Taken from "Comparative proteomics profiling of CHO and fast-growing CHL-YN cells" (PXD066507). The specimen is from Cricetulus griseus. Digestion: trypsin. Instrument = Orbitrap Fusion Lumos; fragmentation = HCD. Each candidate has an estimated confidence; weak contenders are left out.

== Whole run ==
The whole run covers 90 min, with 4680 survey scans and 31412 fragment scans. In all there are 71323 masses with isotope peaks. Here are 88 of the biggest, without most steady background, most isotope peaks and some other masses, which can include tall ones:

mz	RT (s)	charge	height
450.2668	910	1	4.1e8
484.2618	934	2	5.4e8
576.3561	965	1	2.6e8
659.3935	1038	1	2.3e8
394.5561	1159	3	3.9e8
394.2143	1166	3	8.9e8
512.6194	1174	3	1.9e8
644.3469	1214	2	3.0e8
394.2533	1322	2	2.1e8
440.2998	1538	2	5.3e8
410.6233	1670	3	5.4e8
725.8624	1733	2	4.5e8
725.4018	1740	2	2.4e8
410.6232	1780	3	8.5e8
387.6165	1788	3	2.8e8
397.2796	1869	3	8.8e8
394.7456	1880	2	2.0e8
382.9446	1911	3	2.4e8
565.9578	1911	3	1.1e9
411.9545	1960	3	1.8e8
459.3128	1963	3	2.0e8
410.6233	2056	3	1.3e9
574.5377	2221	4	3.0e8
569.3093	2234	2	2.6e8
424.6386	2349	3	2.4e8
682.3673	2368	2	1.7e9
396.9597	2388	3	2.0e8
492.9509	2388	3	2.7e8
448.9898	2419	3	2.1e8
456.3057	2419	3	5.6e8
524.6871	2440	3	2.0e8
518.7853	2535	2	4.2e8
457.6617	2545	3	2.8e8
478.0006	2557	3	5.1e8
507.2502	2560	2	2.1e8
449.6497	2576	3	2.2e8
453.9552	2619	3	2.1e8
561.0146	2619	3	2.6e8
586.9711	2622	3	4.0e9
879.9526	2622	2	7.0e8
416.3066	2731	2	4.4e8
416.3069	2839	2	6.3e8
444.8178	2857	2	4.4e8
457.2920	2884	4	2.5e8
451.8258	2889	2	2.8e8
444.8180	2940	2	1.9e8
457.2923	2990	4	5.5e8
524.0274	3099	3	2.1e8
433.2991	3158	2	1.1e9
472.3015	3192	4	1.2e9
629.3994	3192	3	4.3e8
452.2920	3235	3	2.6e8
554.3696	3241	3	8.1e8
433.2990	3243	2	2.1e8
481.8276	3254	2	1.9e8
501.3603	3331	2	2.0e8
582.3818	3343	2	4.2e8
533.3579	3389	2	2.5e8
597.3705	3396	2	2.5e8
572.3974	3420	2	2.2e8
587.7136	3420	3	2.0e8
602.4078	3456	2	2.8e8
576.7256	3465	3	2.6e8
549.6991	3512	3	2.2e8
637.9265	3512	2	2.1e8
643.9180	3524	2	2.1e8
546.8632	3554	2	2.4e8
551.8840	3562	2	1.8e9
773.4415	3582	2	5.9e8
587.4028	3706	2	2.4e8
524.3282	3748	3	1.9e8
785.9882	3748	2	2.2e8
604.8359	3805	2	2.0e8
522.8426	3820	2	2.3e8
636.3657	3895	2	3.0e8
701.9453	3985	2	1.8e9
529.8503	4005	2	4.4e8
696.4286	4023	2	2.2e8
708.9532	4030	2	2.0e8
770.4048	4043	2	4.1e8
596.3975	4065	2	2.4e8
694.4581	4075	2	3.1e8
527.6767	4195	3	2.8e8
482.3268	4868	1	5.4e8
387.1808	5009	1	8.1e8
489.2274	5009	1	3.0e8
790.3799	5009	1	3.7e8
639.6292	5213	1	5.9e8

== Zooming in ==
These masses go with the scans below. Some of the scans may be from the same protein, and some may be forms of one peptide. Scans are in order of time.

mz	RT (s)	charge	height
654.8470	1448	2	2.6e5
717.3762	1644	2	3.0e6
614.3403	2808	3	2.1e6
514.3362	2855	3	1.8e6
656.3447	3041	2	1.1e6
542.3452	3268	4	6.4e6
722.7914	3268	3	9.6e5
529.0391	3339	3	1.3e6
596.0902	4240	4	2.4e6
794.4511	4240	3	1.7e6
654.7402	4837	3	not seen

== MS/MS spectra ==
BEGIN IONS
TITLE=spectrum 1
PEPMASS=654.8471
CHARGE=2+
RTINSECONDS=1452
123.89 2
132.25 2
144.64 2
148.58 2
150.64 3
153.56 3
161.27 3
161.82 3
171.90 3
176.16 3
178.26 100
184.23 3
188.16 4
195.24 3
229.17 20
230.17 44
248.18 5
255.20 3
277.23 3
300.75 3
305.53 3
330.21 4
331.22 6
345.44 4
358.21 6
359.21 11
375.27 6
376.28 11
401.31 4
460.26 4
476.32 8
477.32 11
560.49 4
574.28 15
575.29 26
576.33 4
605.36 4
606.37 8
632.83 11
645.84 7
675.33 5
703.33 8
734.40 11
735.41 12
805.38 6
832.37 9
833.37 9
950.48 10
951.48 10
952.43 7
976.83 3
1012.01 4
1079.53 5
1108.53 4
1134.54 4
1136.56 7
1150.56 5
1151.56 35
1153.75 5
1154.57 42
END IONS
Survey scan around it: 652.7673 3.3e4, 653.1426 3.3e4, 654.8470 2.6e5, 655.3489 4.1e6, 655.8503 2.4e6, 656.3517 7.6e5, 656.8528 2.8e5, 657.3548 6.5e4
Ion assignments: {"y1 +K[TMT6plex]": 376.28, "y2 +T": 477.32, "y3 +E": 606.37, "y4 +E": 735.41, "b3 +[TMT6plex]-SPC[Carbamidomethyl]": 574.28, "b4 +E": 703.33, "b5 +E": 832.37, "a4": 675.33, "p-H2O++": 645.84, "intact tag": 230.17, "b5 isotope": 833.37}
Ranked matches:
1. [TMT6plex]-SPC[Carbamidomethyl]EETK[TMT6plex] (50%)
2. another sequence or form (50%)
Source protein: Gamma-1-syntrophin (Sntg1, A0A8C2M544), if the peptide is right

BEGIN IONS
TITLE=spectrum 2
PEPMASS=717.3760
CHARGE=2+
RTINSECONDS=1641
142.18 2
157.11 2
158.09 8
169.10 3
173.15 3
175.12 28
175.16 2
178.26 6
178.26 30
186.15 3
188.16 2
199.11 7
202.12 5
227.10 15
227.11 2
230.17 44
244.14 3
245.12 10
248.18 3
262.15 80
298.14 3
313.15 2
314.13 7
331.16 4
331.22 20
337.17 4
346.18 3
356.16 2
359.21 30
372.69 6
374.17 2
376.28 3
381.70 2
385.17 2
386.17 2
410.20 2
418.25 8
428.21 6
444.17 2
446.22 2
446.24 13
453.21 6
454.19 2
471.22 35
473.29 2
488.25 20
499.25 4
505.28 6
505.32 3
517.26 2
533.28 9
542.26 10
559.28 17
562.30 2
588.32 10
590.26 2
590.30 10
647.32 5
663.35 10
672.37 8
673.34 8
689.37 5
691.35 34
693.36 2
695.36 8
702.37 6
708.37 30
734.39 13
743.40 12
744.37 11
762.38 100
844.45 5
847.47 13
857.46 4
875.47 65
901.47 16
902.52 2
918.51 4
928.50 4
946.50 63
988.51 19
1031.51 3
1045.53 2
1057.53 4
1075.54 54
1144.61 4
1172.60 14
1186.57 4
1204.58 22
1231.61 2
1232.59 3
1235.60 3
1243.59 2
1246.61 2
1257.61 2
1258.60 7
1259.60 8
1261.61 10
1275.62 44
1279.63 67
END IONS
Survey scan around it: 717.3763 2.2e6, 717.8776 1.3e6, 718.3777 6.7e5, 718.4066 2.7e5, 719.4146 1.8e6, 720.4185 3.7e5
Ion assignments: {"y1 +R": 175.12, "y2 +S": 262.15, "y4 +PE": 488.25, "y5 +A": 559.28, "y6 +I": 672.37, "y7 +A": 743.40, "y8 +T": 844.45, "y9 +G": 901.47, "y10 +S": 988.51, "y11 +S": 1075.54, "b1 +[TMT6plex]-E": 359.21, "b2 +S": 446.24, "b3 +S": 533.28, "b4 +G": 590.30, "b5 +T": 691.35, "b6 +A": 762.38, "b7 +I": 875.47, "b8 +A": 946.50, "b10 +PE": 1172.60, "y1-H2O": 157.11, "y1-NH3": 158.09, "y2-H2O": 244.14, "y2-NH3": 245.12, "y3-NH3": 374.17, "y4-NH3": 471.22, "y5-NH3": 542.26, "y11-H2O": 1057.53, "b5-H2O": 673.34, "b6-H2O": 744.37, "b7-H2O": 857.46, "b8-H2O": 928.50, "a1": 331.22, "a2": 418.25, "a3": 505.28, "a4": 562.30, "a5": 663.35, "a6": 734.39, "a7": 847.47, "a8": 918.51, "a10": 1144.61, "p-H2O++": 708.37, "AP internal": 169.10, "PE-CO internal": 199.11, "PE internal": 227.10, "APE internal": 298.14, "PES internal": 314.13, "APES internal": 385.17, "intact tag": 230.17}
Ranked matches:
1. [TMT6plex]-ESSGTAIAPESR (99%)
Source protein: E3 ubiquitin-protein ligase (Wwp2, G3I017)

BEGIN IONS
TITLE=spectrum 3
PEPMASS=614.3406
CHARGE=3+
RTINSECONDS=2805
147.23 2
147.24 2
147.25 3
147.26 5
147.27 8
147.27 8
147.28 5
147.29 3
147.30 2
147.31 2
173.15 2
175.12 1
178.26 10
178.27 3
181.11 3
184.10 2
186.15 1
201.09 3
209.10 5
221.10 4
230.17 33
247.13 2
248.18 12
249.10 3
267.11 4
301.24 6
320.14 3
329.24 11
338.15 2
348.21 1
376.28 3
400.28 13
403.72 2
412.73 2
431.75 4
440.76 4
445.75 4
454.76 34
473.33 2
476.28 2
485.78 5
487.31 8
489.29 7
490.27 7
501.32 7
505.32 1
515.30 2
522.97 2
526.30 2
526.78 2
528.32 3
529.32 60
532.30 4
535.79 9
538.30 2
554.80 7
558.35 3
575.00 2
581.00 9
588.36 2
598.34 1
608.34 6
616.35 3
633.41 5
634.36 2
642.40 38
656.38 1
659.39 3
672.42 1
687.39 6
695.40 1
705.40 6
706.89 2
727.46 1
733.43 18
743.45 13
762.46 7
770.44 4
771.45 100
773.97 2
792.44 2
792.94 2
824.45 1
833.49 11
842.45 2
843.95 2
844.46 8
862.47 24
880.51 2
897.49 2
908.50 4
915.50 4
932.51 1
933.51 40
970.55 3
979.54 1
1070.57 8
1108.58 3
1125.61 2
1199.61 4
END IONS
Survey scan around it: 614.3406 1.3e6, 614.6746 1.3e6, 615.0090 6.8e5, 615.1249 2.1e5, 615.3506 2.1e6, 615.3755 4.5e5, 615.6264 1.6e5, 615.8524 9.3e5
Ion assignments: {"y1 +K[TMT6plex]": 376.28, "y2 +E": 505.32, "y3 +K[Succinyl]": 733.43, "y4 +E": 862.47, "y5 +A": 933.51, "y6 +H": 1070.57, "y6++": 535.79, "y7 +E": 1199.61, "b1 +[TMT6plex]-V": 329.24, "b2 +A": 400.28, "b3 +E": 529.32, "b4 +I": 642.40, "b5 +E": 771.45, "b6 +H": 908.50, "b6++": 454.76, "b7 +A": 979.54, "b7++": 490.27, "b8 +E": 1108.58, "b8++": 554.80, "y2-H2O": 487.31, "y4-H2O": 844.46, "y5-H2O": 915.50, "y6-H2O++": 526.78, "b6-H2O++": 445.75, "a1": 301.24, "a3": 501.32, "a5": 743.45, "a6": 880.51, "p-H2O+++": 608.34, "HA-CO internal": 181.11, "AE internal": 201.09, "HA internal": 209.10, "EH-H2O internal": 249.10, "EH internal": 267.11, "EHA-H2O internal": 320.14, "EHA internal": 338.15, "intact tag": 230.17}
Ranked matches:
1. [TMT6plex]-VAEIEHAEK[Succinyl]EK[TMT6plex] (90%)
Source protein: T-complex protein 1 subunit beta (Cct2, G3HZ42)

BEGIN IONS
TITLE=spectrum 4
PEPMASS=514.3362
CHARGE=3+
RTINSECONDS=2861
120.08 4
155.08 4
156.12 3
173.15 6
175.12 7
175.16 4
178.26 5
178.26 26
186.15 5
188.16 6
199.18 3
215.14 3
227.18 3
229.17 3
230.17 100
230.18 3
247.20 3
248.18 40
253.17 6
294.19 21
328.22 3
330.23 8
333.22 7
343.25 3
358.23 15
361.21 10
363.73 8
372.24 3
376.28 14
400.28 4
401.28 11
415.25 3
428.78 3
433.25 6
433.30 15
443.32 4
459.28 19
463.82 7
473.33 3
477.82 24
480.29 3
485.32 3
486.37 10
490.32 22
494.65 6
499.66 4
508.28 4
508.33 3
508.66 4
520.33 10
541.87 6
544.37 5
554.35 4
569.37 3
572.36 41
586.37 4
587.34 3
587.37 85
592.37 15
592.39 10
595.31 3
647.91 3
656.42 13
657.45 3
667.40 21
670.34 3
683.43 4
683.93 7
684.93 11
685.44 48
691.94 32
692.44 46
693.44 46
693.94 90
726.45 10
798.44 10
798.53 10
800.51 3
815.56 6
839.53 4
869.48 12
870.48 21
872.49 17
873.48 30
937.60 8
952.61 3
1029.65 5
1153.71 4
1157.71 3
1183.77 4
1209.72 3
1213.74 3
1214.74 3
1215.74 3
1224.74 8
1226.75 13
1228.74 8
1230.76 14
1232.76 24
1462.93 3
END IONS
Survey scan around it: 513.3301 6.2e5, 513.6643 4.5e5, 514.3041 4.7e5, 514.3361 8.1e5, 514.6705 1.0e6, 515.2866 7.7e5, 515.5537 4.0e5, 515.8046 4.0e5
Ion assignments: {"y1 +K[TMT6plex]": 376.28, "y2 +G": 433.30, "y3 +G": 490.32, "y4 +P": 587.37, "y4++": 294.19, "y5++ +R": 372.24, "y6++ +L": 428.78, "y7++ +L": 485.32, "y8++ +L": 541.87, "y9 +T": 1183.77, "y9++": 592.39, "b1 +[TMT6plex]-Q": 358.23, "b2 +T": 459.28, "b3 +L": 572.36, "b4 +L": 685.44, "b5 +L": 798.53, "b6++ +R": 477.82, "y5-NH3": 726.45, "y5-NH3++": 363.73, "y6-NH3": 839.53, "y7-NH3": 952.61, "b3-H2O": 554.35, "b6-NH3": 937.60, "a1": 330.23, "a3": 544.37, "a4": 657.45, "p-H2O+++": 508.33, "p-NH3+++": 508.66, "TLL internal": 328.22, "intact tag": 230.17}
Ranked matches:
1. [TMT6plex]-QTLLLRPGGK[TMT6plex] (99%)
Source protein: CCAAT/enhancer-binding protein zeta (Cebpz, G3HX93)

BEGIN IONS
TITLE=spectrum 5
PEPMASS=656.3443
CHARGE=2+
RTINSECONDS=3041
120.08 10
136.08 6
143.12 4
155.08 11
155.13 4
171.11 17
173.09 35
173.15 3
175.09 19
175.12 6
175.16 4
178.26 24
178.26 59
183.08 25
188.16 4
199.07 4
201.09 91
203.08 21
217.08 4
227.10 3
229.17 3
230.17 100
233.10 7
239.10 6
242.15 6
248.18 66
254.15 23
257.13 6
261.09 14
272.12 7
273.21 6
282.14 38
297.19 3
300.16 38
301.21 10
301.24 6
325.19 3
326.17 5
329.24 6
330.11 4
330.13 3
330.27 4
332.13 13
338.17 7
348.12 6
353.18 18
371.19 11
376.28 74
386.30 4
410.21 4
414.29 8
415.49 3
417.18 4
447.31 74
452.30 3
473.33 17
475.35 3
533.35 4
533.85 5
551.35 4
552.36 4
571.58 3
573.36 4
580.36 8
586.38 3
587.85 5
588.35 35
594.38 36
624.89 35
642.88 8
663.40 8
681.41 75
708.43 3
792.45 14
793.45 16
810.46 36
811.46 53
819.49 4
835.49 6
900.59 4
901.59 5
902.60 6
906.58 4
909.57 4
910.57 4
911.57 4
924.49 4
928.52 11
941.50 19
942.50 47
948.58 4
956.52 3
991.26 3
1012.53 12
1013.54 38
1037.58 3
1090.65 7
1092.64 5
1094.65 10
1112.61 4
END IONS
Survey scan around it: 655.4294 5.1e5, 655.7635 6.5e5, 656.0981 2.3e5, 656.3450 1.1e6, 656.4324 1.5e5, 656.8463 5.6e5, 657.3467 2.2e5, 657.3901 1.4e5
Ion assignments: {"y1 +K[TMT6plex]": 376.28, "y2 +A": 447.31, "y3 +F": 594.38, "y4 +S": 681.41, "y5 +E": 810.46, "y6 +M": 941.50, "y7 +A": 1012.53, "b2 +EA": 201.09, "b3 +V": 300.16, "b4 +A": 371.19, "y4-H2O": 663.40, "y5-H2O": 792.45, "b2-H2O": 183.08, "b3-H2O": 282.14, "b4-H2O": 353.18, "a2": 173.09, "AVA internal": 242.15, "MES-H2O internal": 330.11, "AME internal": 332.13, "MES internal": 348.12, "Imm-F": 120.08, "intact tag": 230.17}
Ranked matches:
1. EAVAMESFAK[TMT6plex] (99%)
Source protein: T-complex protein 1 subunit beta (Cct2, G3HZ42)

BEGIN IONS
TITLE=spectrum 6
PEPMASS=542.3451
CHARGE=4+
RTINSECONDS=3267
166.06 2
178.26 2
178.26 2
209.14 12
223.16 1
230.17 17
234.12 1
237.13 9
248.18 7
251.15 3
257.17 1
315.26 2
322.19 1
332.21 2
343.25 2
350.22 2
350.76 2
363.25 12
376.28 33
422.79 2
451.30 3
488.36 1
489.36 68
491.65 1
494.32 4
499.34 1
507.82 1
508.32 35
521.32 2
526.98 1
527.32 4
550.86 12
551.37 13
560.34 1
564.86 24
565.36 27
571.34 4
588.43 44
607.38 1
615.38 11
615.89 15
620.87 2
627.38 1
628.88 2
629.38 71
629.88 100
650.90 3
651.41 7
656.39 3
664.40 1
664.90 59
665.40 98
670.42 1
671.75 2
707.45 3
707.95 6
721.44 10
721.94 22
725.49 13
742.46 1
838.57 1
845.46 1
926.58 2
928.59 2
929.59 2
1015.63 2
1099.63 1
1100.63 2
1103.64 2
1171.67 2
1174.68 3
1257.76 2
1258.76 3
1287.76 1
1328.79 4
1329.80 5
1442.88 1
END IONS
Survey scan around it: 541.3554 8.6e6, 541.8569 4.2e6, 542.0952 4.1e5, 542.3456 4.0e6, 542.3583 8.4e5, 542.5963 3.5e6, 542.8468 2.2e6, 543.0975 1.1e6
Ion assignments: {"y1 +K[TMT6plex]": 376.28, "y2 +I": 489.36, "y3 +V": 588.43, "y4 +H": 725.49, "y4++": 363.25, "y5 +I": 838.57, "b1 +[TMT6plex]-L": 343.25, "b2++ +K[TMT6plex]": 350.76, "b4++ +GS": 422.79, "b5++ +G": 451.30, "b6 +N": 1015.63, "b6++": 508.32, "b7++ +L": 564.86, "b8 +E": 1257.76, "b8++": 629.38, "b9 +A": 1328.79, "b9++": 664.90, "b10++ +I": 721.44, "b11+++ +H": 526.98, "b8-NH3++": 620.87, "b9-NH3++": 656.39, "a1": 315.26, "HV-CO internal": 209.14, "IH-CO internal": 223.16, "HV internal": 237.13, "IH internal": 251.15, "AIH internal": 322.19, "IHV internal": 350.22, "intact tag": 230.17, "b7++ isotope": 565.36, "b8++ isotope": 629.88, "b9 isotope": 1329.80}
Ranked matches:
1. [TMT6plex]-LK[TMT6plex]GSGNLEAIHVIK[TMT6plex] (99%)
Source protein: T-complex protein 1 subunit beta (Cct2, G3HZ42)

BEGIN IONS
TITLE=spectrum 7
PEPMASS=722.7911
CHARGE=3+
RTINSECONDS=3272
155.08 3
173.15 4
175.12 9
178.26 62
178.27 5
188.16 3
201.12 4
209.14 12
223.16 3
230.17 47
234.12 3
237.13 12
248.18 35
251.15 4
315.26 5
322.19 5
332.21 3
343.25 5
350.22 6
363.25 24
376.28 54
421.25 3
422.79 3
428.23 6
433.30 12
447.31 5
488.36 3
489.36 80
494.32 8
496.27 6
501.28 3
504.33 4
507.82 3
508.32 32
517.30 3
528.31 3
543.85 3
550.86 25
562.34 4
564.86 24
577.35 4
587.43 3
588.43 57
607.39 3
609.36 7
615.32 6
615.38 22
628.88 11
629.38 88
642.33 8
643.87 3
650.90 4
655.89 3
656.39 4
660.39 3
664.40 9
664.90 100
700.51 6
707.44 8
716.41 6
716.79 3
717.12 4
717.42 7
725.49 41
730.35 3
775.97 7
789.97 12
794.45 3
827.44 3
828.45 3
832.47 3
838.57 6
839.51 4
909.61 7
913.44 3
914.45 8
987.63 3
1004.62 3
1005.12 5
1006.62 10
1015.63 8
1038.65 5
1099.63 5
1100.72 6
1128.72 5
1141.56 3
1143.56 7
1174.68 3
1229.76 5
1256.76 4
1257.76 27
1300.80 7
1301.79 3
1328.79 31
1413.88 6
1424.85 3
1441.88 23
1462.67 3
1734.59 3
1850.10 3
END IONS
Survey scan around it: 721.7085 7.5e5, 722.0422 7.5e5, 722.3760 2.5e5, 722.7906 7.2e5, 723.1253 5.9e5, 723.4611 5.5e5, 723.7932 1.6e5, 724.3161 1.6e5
The same neutral mass as scan 6, at another charge and at about the same time. The peaks in common include that scan's b9, b9++, y1, y2, y3, y4, y4++ and y5.
Ion assignments: {"y1 +K[TMT6plex]": 376.28, "y2 +I": 489.36, "y3 +V": 588.43, "y4 +H": 725.49, "y4++": 363.25, "y5 +I": 838.57, "y6 +A": 909.61, "y7 +E": 1038.65, "b1 +[TMT6plex]-L": 343.25, "b2 +K[TMT6plex]": 700.51, "b4++ +GS": 422.79, "b6 +GN": 1015.63, "b6++": 508.32, "b7 +L": 1128.72, "b7++": 564.86, "b8 +E": 1257.76, "b8++": 629.38, "b9 +A": 1328.79, "b9++": 664.90, "b10 +I": 1441.88, "b11++ +H": 789.97, "b12++ +V": 839.51, "b9-H2O++": 655.89, "b9-NH3++": 656.39, "b10-NH3": 1424.85, "a1": 315.26, "a7": 1100.72, "a8": 1229.76, "a9": 1300.80, "a10": 1413.88, "p-H2O+++": 716.79, "p-NH3+++": 717.12, "HV-CO internal": 209.14, "IH-CO internal": 223.16, "HV internal": 237.13, "IH internal": 251.15, "AIH internal": 322.19, "IHV internal": 350.22, "AIHV internal": 421.25, "intact tag": 230.17}
Ranked matches:
1. [TMT6plex]-LK[TMT6plex]GSGNLEAIHVIK[TMT6plex] (99%)
Source protein: T-complex protein 1 subunit beta (Cct2, G3HZ42)

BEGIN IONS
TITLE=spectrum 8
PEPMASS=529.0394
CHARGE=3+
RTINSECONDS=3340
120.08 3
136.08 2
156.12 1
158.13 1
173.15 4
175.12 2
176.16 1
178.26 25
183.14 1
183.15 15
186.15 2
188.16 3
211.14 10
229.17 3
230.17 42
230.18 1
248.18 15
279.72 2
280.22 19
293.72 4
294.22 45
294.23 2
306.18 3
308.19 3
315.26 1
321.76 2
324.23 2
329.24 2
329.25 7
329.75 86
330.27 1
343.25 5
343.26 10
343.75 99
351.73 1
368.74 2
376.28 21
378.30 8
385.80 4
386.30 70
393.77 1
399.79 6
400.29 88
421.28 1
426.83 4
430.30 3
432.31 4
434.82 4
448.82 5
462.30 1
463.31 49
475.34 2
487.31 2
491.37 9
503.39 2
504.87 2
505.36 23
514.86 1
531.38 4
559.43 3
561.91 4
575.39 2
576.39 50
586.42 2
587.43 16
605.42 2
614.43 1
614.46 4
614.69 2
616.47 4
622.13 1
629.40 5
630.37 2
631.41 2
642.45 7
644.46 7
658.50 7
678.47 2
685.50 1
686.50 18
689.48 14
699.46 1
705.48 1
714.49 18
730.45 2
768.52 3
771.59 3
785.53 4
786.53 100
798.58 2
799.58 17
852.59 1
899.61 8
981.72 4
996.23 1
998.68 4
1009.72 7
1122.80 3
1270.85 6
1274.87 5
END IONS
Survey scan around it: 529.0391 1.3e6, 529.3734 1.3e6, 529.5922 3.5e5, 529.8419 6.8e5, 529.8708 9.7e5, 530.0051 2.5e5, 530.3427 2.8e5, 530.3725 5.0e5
Ion assignments: {"y1 +K[TMT6plex]": 376.28, "y2 +S": 463.31, "y3 +I": 576.39, "y4 +I": 689.48, "y5 +P": 786.53, "y5++": 393.77, "y6 +I": 899.61, "y7 +V": 998.68, "b1 +[TMT6plex]-K[TMT6plex]": 587.43, "b1++": 294.22, "b2 +V": 686.50, "b2++": 343.75, "b3 +I": 799.58, "b3++": 400.29, "b4++ +P": 448.82, "b5 +I": 1009.72, "b5++": 505.36, "b6 +I": 1122.80, "b6++": 561.91, "b7++ +S": 605.42, "y5-H2O": 768.52, "a1": 559.43, "a2": 658.50, "a3": 771.59, "a5": 981.72, "IP-CO internal": 183.15, "IP internal": 211.14, "IPI internal": 324.23, "intact tag": 230.17}
Ranked matches:
1. [TMT6plex]-K[TMT6plex]VIPIISK[TMT6plex] (99%)
Source protein: Formin-binding protein 1-like (A0A8C2N3Y4)

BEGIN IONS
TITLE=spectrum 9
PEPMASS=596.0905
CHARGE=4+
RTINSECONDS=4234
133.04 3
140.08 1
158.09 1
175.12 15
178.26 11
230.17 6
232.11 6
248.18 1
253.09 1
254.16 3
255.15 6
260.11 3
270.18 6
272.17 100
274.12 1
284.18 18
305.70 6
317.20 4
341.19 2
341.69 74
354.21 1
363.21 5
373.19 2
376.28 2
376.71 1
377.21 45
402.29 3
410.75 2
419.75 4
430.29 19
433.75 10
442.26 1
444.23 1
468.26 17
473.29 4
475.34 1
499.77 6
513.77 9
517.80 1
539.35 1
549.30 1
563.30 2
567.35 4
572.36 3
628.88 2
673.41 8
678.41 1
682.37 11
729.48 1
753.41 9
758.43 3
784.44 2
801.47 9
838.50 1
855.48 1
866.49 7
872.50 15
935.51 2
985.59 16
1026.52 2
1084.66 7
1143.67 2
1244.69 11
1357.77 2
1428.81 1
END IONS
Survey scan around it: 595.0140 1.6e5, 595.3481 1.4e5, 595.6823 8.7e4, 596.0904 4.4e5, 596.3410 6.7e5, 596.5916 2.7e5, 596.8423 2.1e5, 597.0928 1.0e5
Ion assignments: {"y1 +R": 175.12, "y2 +P": 272.17, "y8": 1143.67, "y9++ +L": 628.88, "y10++ +V": 678.41, "y11++ +C[Carbamidomethyl]": 758.43, "b1 +[TMT6plex]-S": 317.20, "b2 +L": 430.29, "b3 +H": 567.35, "b3++": 284.18, "b4 +D": 682.37, "b4++": 341.69, "b5 +A": 753.41, "b5++": 377.21, "b6 +L": 866.49, "b6++": 433.75, "b7 +C[Carbamidomethyl]": 1026.52, "b7++": 513.77, "b8++ +V": 563.30, "y1-NH3": 158.09, "y2-H2O": 254.16, "y2-NH3": 255.15, "a2": 402.29, "a3": 539.35, "a6": 838.50, "C[Carbamidomethyl]V-CO internal": 232.11, "HD internal": 253.09, "C[Carbamidomethyl]V internal": 260.11, "LC[Carbamidomethyl] internal": 274.12, "LC[Carbamidomethyl]V internal": 373.19, "ALC[Carbamidomethyl]V internal": 444.23, "K[TMT6plex]D internal": 473.29, "VK[TMT6plex]D internal": 572.36, "TVK[TMT6plex]D internal": 673.41, "Imm-C(cam)": 133.04, "intact tag": 230.17}
Ranked matches:
1. [TMT6plex]-SLHDALC[Carbamidomethyl]VLAQTVK[TMT6plex]DPR (99%)
Source protein: T-complex protein 1 subunit beta (Cct2, G3HZ42)

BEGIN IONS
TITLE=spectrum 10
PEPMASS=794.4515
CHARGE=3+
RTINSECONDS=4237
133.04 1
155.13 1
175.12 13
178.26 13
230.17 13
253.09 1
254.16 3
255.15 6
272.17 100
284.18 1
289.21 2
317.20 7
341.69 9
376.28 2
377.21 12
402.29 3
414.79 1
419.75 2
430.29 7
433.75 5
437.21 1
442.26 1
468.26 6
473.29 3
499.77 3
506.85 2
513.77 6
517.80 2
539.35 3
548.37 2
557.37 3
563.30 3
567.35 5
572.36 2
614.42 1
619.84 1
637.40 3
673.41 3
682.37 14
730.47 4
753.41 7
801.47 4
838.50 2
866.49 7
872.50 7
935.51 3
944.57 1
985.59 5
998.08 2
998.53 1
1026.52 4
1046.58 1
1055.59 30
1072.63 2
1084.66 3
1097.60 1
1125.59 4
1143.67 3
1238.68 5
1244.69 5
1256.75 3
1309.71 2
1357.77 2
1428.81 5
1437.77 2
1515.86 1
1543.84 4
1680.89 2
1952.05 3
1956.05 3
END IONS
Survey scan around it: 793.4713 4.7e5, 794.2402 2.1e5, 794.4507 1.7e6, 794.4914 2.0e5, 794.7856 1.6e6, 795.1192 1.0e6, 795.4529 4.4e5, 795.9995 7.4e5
The same neutral mass as scan 9, at another charge and at about the same time. Recurring here: that scan's b6, b6++, b7, b7++, b8++, y1, y2 and y8.
Ion assignments: {"y1 +R": 175.12, "y2 +P": 272.17, "y6": 944.57, "y7 +Q": 1072.63, "y8 +A": 1143.67, "y9 +L": 1256.75, "y11 +C[Carbamidomethyl]V": 1515.86, "y15": 1952.05, "b1 +[TMT6plex]-S": 317.20, "b2 +L": 430.29, "b3 +H": 567.35, "b3++": 284.18, "b4 +D": 682.37, "b4++": 341.69, "b5 +A": 753.41, "b5++": 377.21, "b6 +L": 866.49, "b6++": 433.75, "b7 +C[Carbamidomethyl]": 1026.52, "b7++": 513.77, "b8 +V": 1125.59, "b8++": 563.30, "b9 +L": 1238.68, "b9++": 619.84, "b10 +A": 1309.71, "b11 +Q": 1437.77, "b14++ +TVK[TMT6plex]": 998.08, "b15++ +D": 1055.59, "y2-H2O": 254.16, "y2-NH3": 255.15, "b15-H2O++": 1046.58, "a1": 289.21, "a2": 402.29, "a3": 539.35, "a6": 838.50, "a7": 998.53, "a8": 1097.60, "HD internal": 253.09, "LHDA internal": 437.21, "K[TMT6plex]D internal": 473.29, "VK[TMT6plex]D internal": 572.36, "TVK[TMT6plex]D internal": 673.41, "Imm-C(cam)": 133.04, "intact tag": 230.17}
Ranked matches:
1. [TMT6plex]-SLHDALC[Carbamidomethyl]VLAQTVK[TMT6plex]DPR (99%)
Source protein: T-complex protein 1 subunit beta (Cct2, G3HZ42)

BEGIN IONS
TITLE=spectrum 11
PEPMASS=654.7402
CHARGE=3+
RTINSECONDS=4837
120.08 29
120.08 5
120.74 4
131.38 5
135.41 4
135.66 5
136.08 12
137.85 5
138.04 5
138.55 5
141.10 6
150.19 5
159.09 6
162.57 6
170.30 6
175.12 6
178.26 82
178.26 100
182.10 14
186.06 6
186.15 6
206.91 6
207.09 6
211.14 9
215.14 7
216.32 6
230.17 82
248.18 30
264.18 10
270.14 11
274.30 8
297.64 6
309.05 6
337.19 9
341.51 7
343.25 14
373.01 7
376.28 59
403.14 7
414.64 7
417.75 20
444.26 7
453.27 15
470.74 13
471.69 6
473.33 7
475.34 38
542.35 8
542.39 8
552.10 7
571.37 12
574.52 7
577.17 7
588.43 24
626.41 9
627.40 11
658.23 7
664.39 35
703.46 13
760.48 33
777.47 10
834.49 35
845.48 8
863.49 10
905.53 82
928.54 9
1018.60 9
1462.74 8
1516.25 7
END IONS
Ion assignments: {"y1 +K[TMT6plex]": 376.28, "y2 +V": 475.34, "y3 +L": 588.43, "y4 +D": 703.46, "y5 +G": 760.48, "b1 +[TMT6plex]-L": 343.25, "b4 +SSF": 664.39, "b5 +I": 777.47, "b6 +G": 834.49, "b7 +A": 905.53, "b8 +I": 1018.60, "Imm-F": 120.08, "intact tag": 230.17}
Ranked matches:
1. [TMT6plex]-LSSFIGAIAIGDLVK[TMT6plex] (99%)
Source protein: T-complex protein 1 subunit beta (Cct2, G3HZ42)

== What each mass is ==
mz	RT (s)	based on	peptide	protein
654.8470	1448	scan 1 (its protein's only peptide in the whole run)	[TMT6plex]-SPC[Carbamidomethyl]EETK[TMT6plex] (uncertain)	Sntg1, if the peptide is right (rests on one peptide)
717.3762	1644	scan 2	[TMT6plex]-ESSGTAIAPESR	Wwp2
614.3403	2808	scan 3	[TMT6plex]-VAEIEHAEK[Succinyl]EK[TMT6plex]	Cct2
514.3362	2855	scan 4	[TMT6plex]-QTLLLRPGGK[TMT6plex]	Cebpz
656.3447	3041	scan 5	EAVAMESFAK[TMT6plex]	Cct2
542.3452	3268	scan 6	[TMT6plex]-LK[TMT6plex]GSGNLEAIHVIK[TMT6plex]	Cct2
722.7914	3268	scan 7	[TMT6plex]-LK[TMT6plex]GSGNLEAIHVIK[TMT6plex]	Cct2
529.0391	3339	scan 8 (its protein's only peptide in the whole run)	[TMT6plex]-K[TMT6plex]VIPIISK[TMT6plex]	Formin-binding protein 1-like (A0A8C2N3Y4) (rests on one peptide)
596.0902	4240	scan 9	[TMT6plex]-SLHDALC[Carbamidomethyl]VLAQTVK[TMT6plex]DPR	Cct2
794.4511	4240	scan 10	[TMT6plex]-SLHDALC[Carbamidomethyl]VLAQTVK[TMT6plex]DPR	Cct2
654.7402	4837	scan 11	[TMT6plex]-LSSFIGAIAIGDLVK[TMT6plex]	Cct2

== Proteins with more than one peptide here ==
- Scans 3, 5, 6, 7, 9, 10 and 11: 5 peptides of T-complex protein 1 subunit beta (Cct2, G3HZ42). These scans cover residues 26-40, 190-203, 264-274, 389-405 and 432-441 of its 535 residues.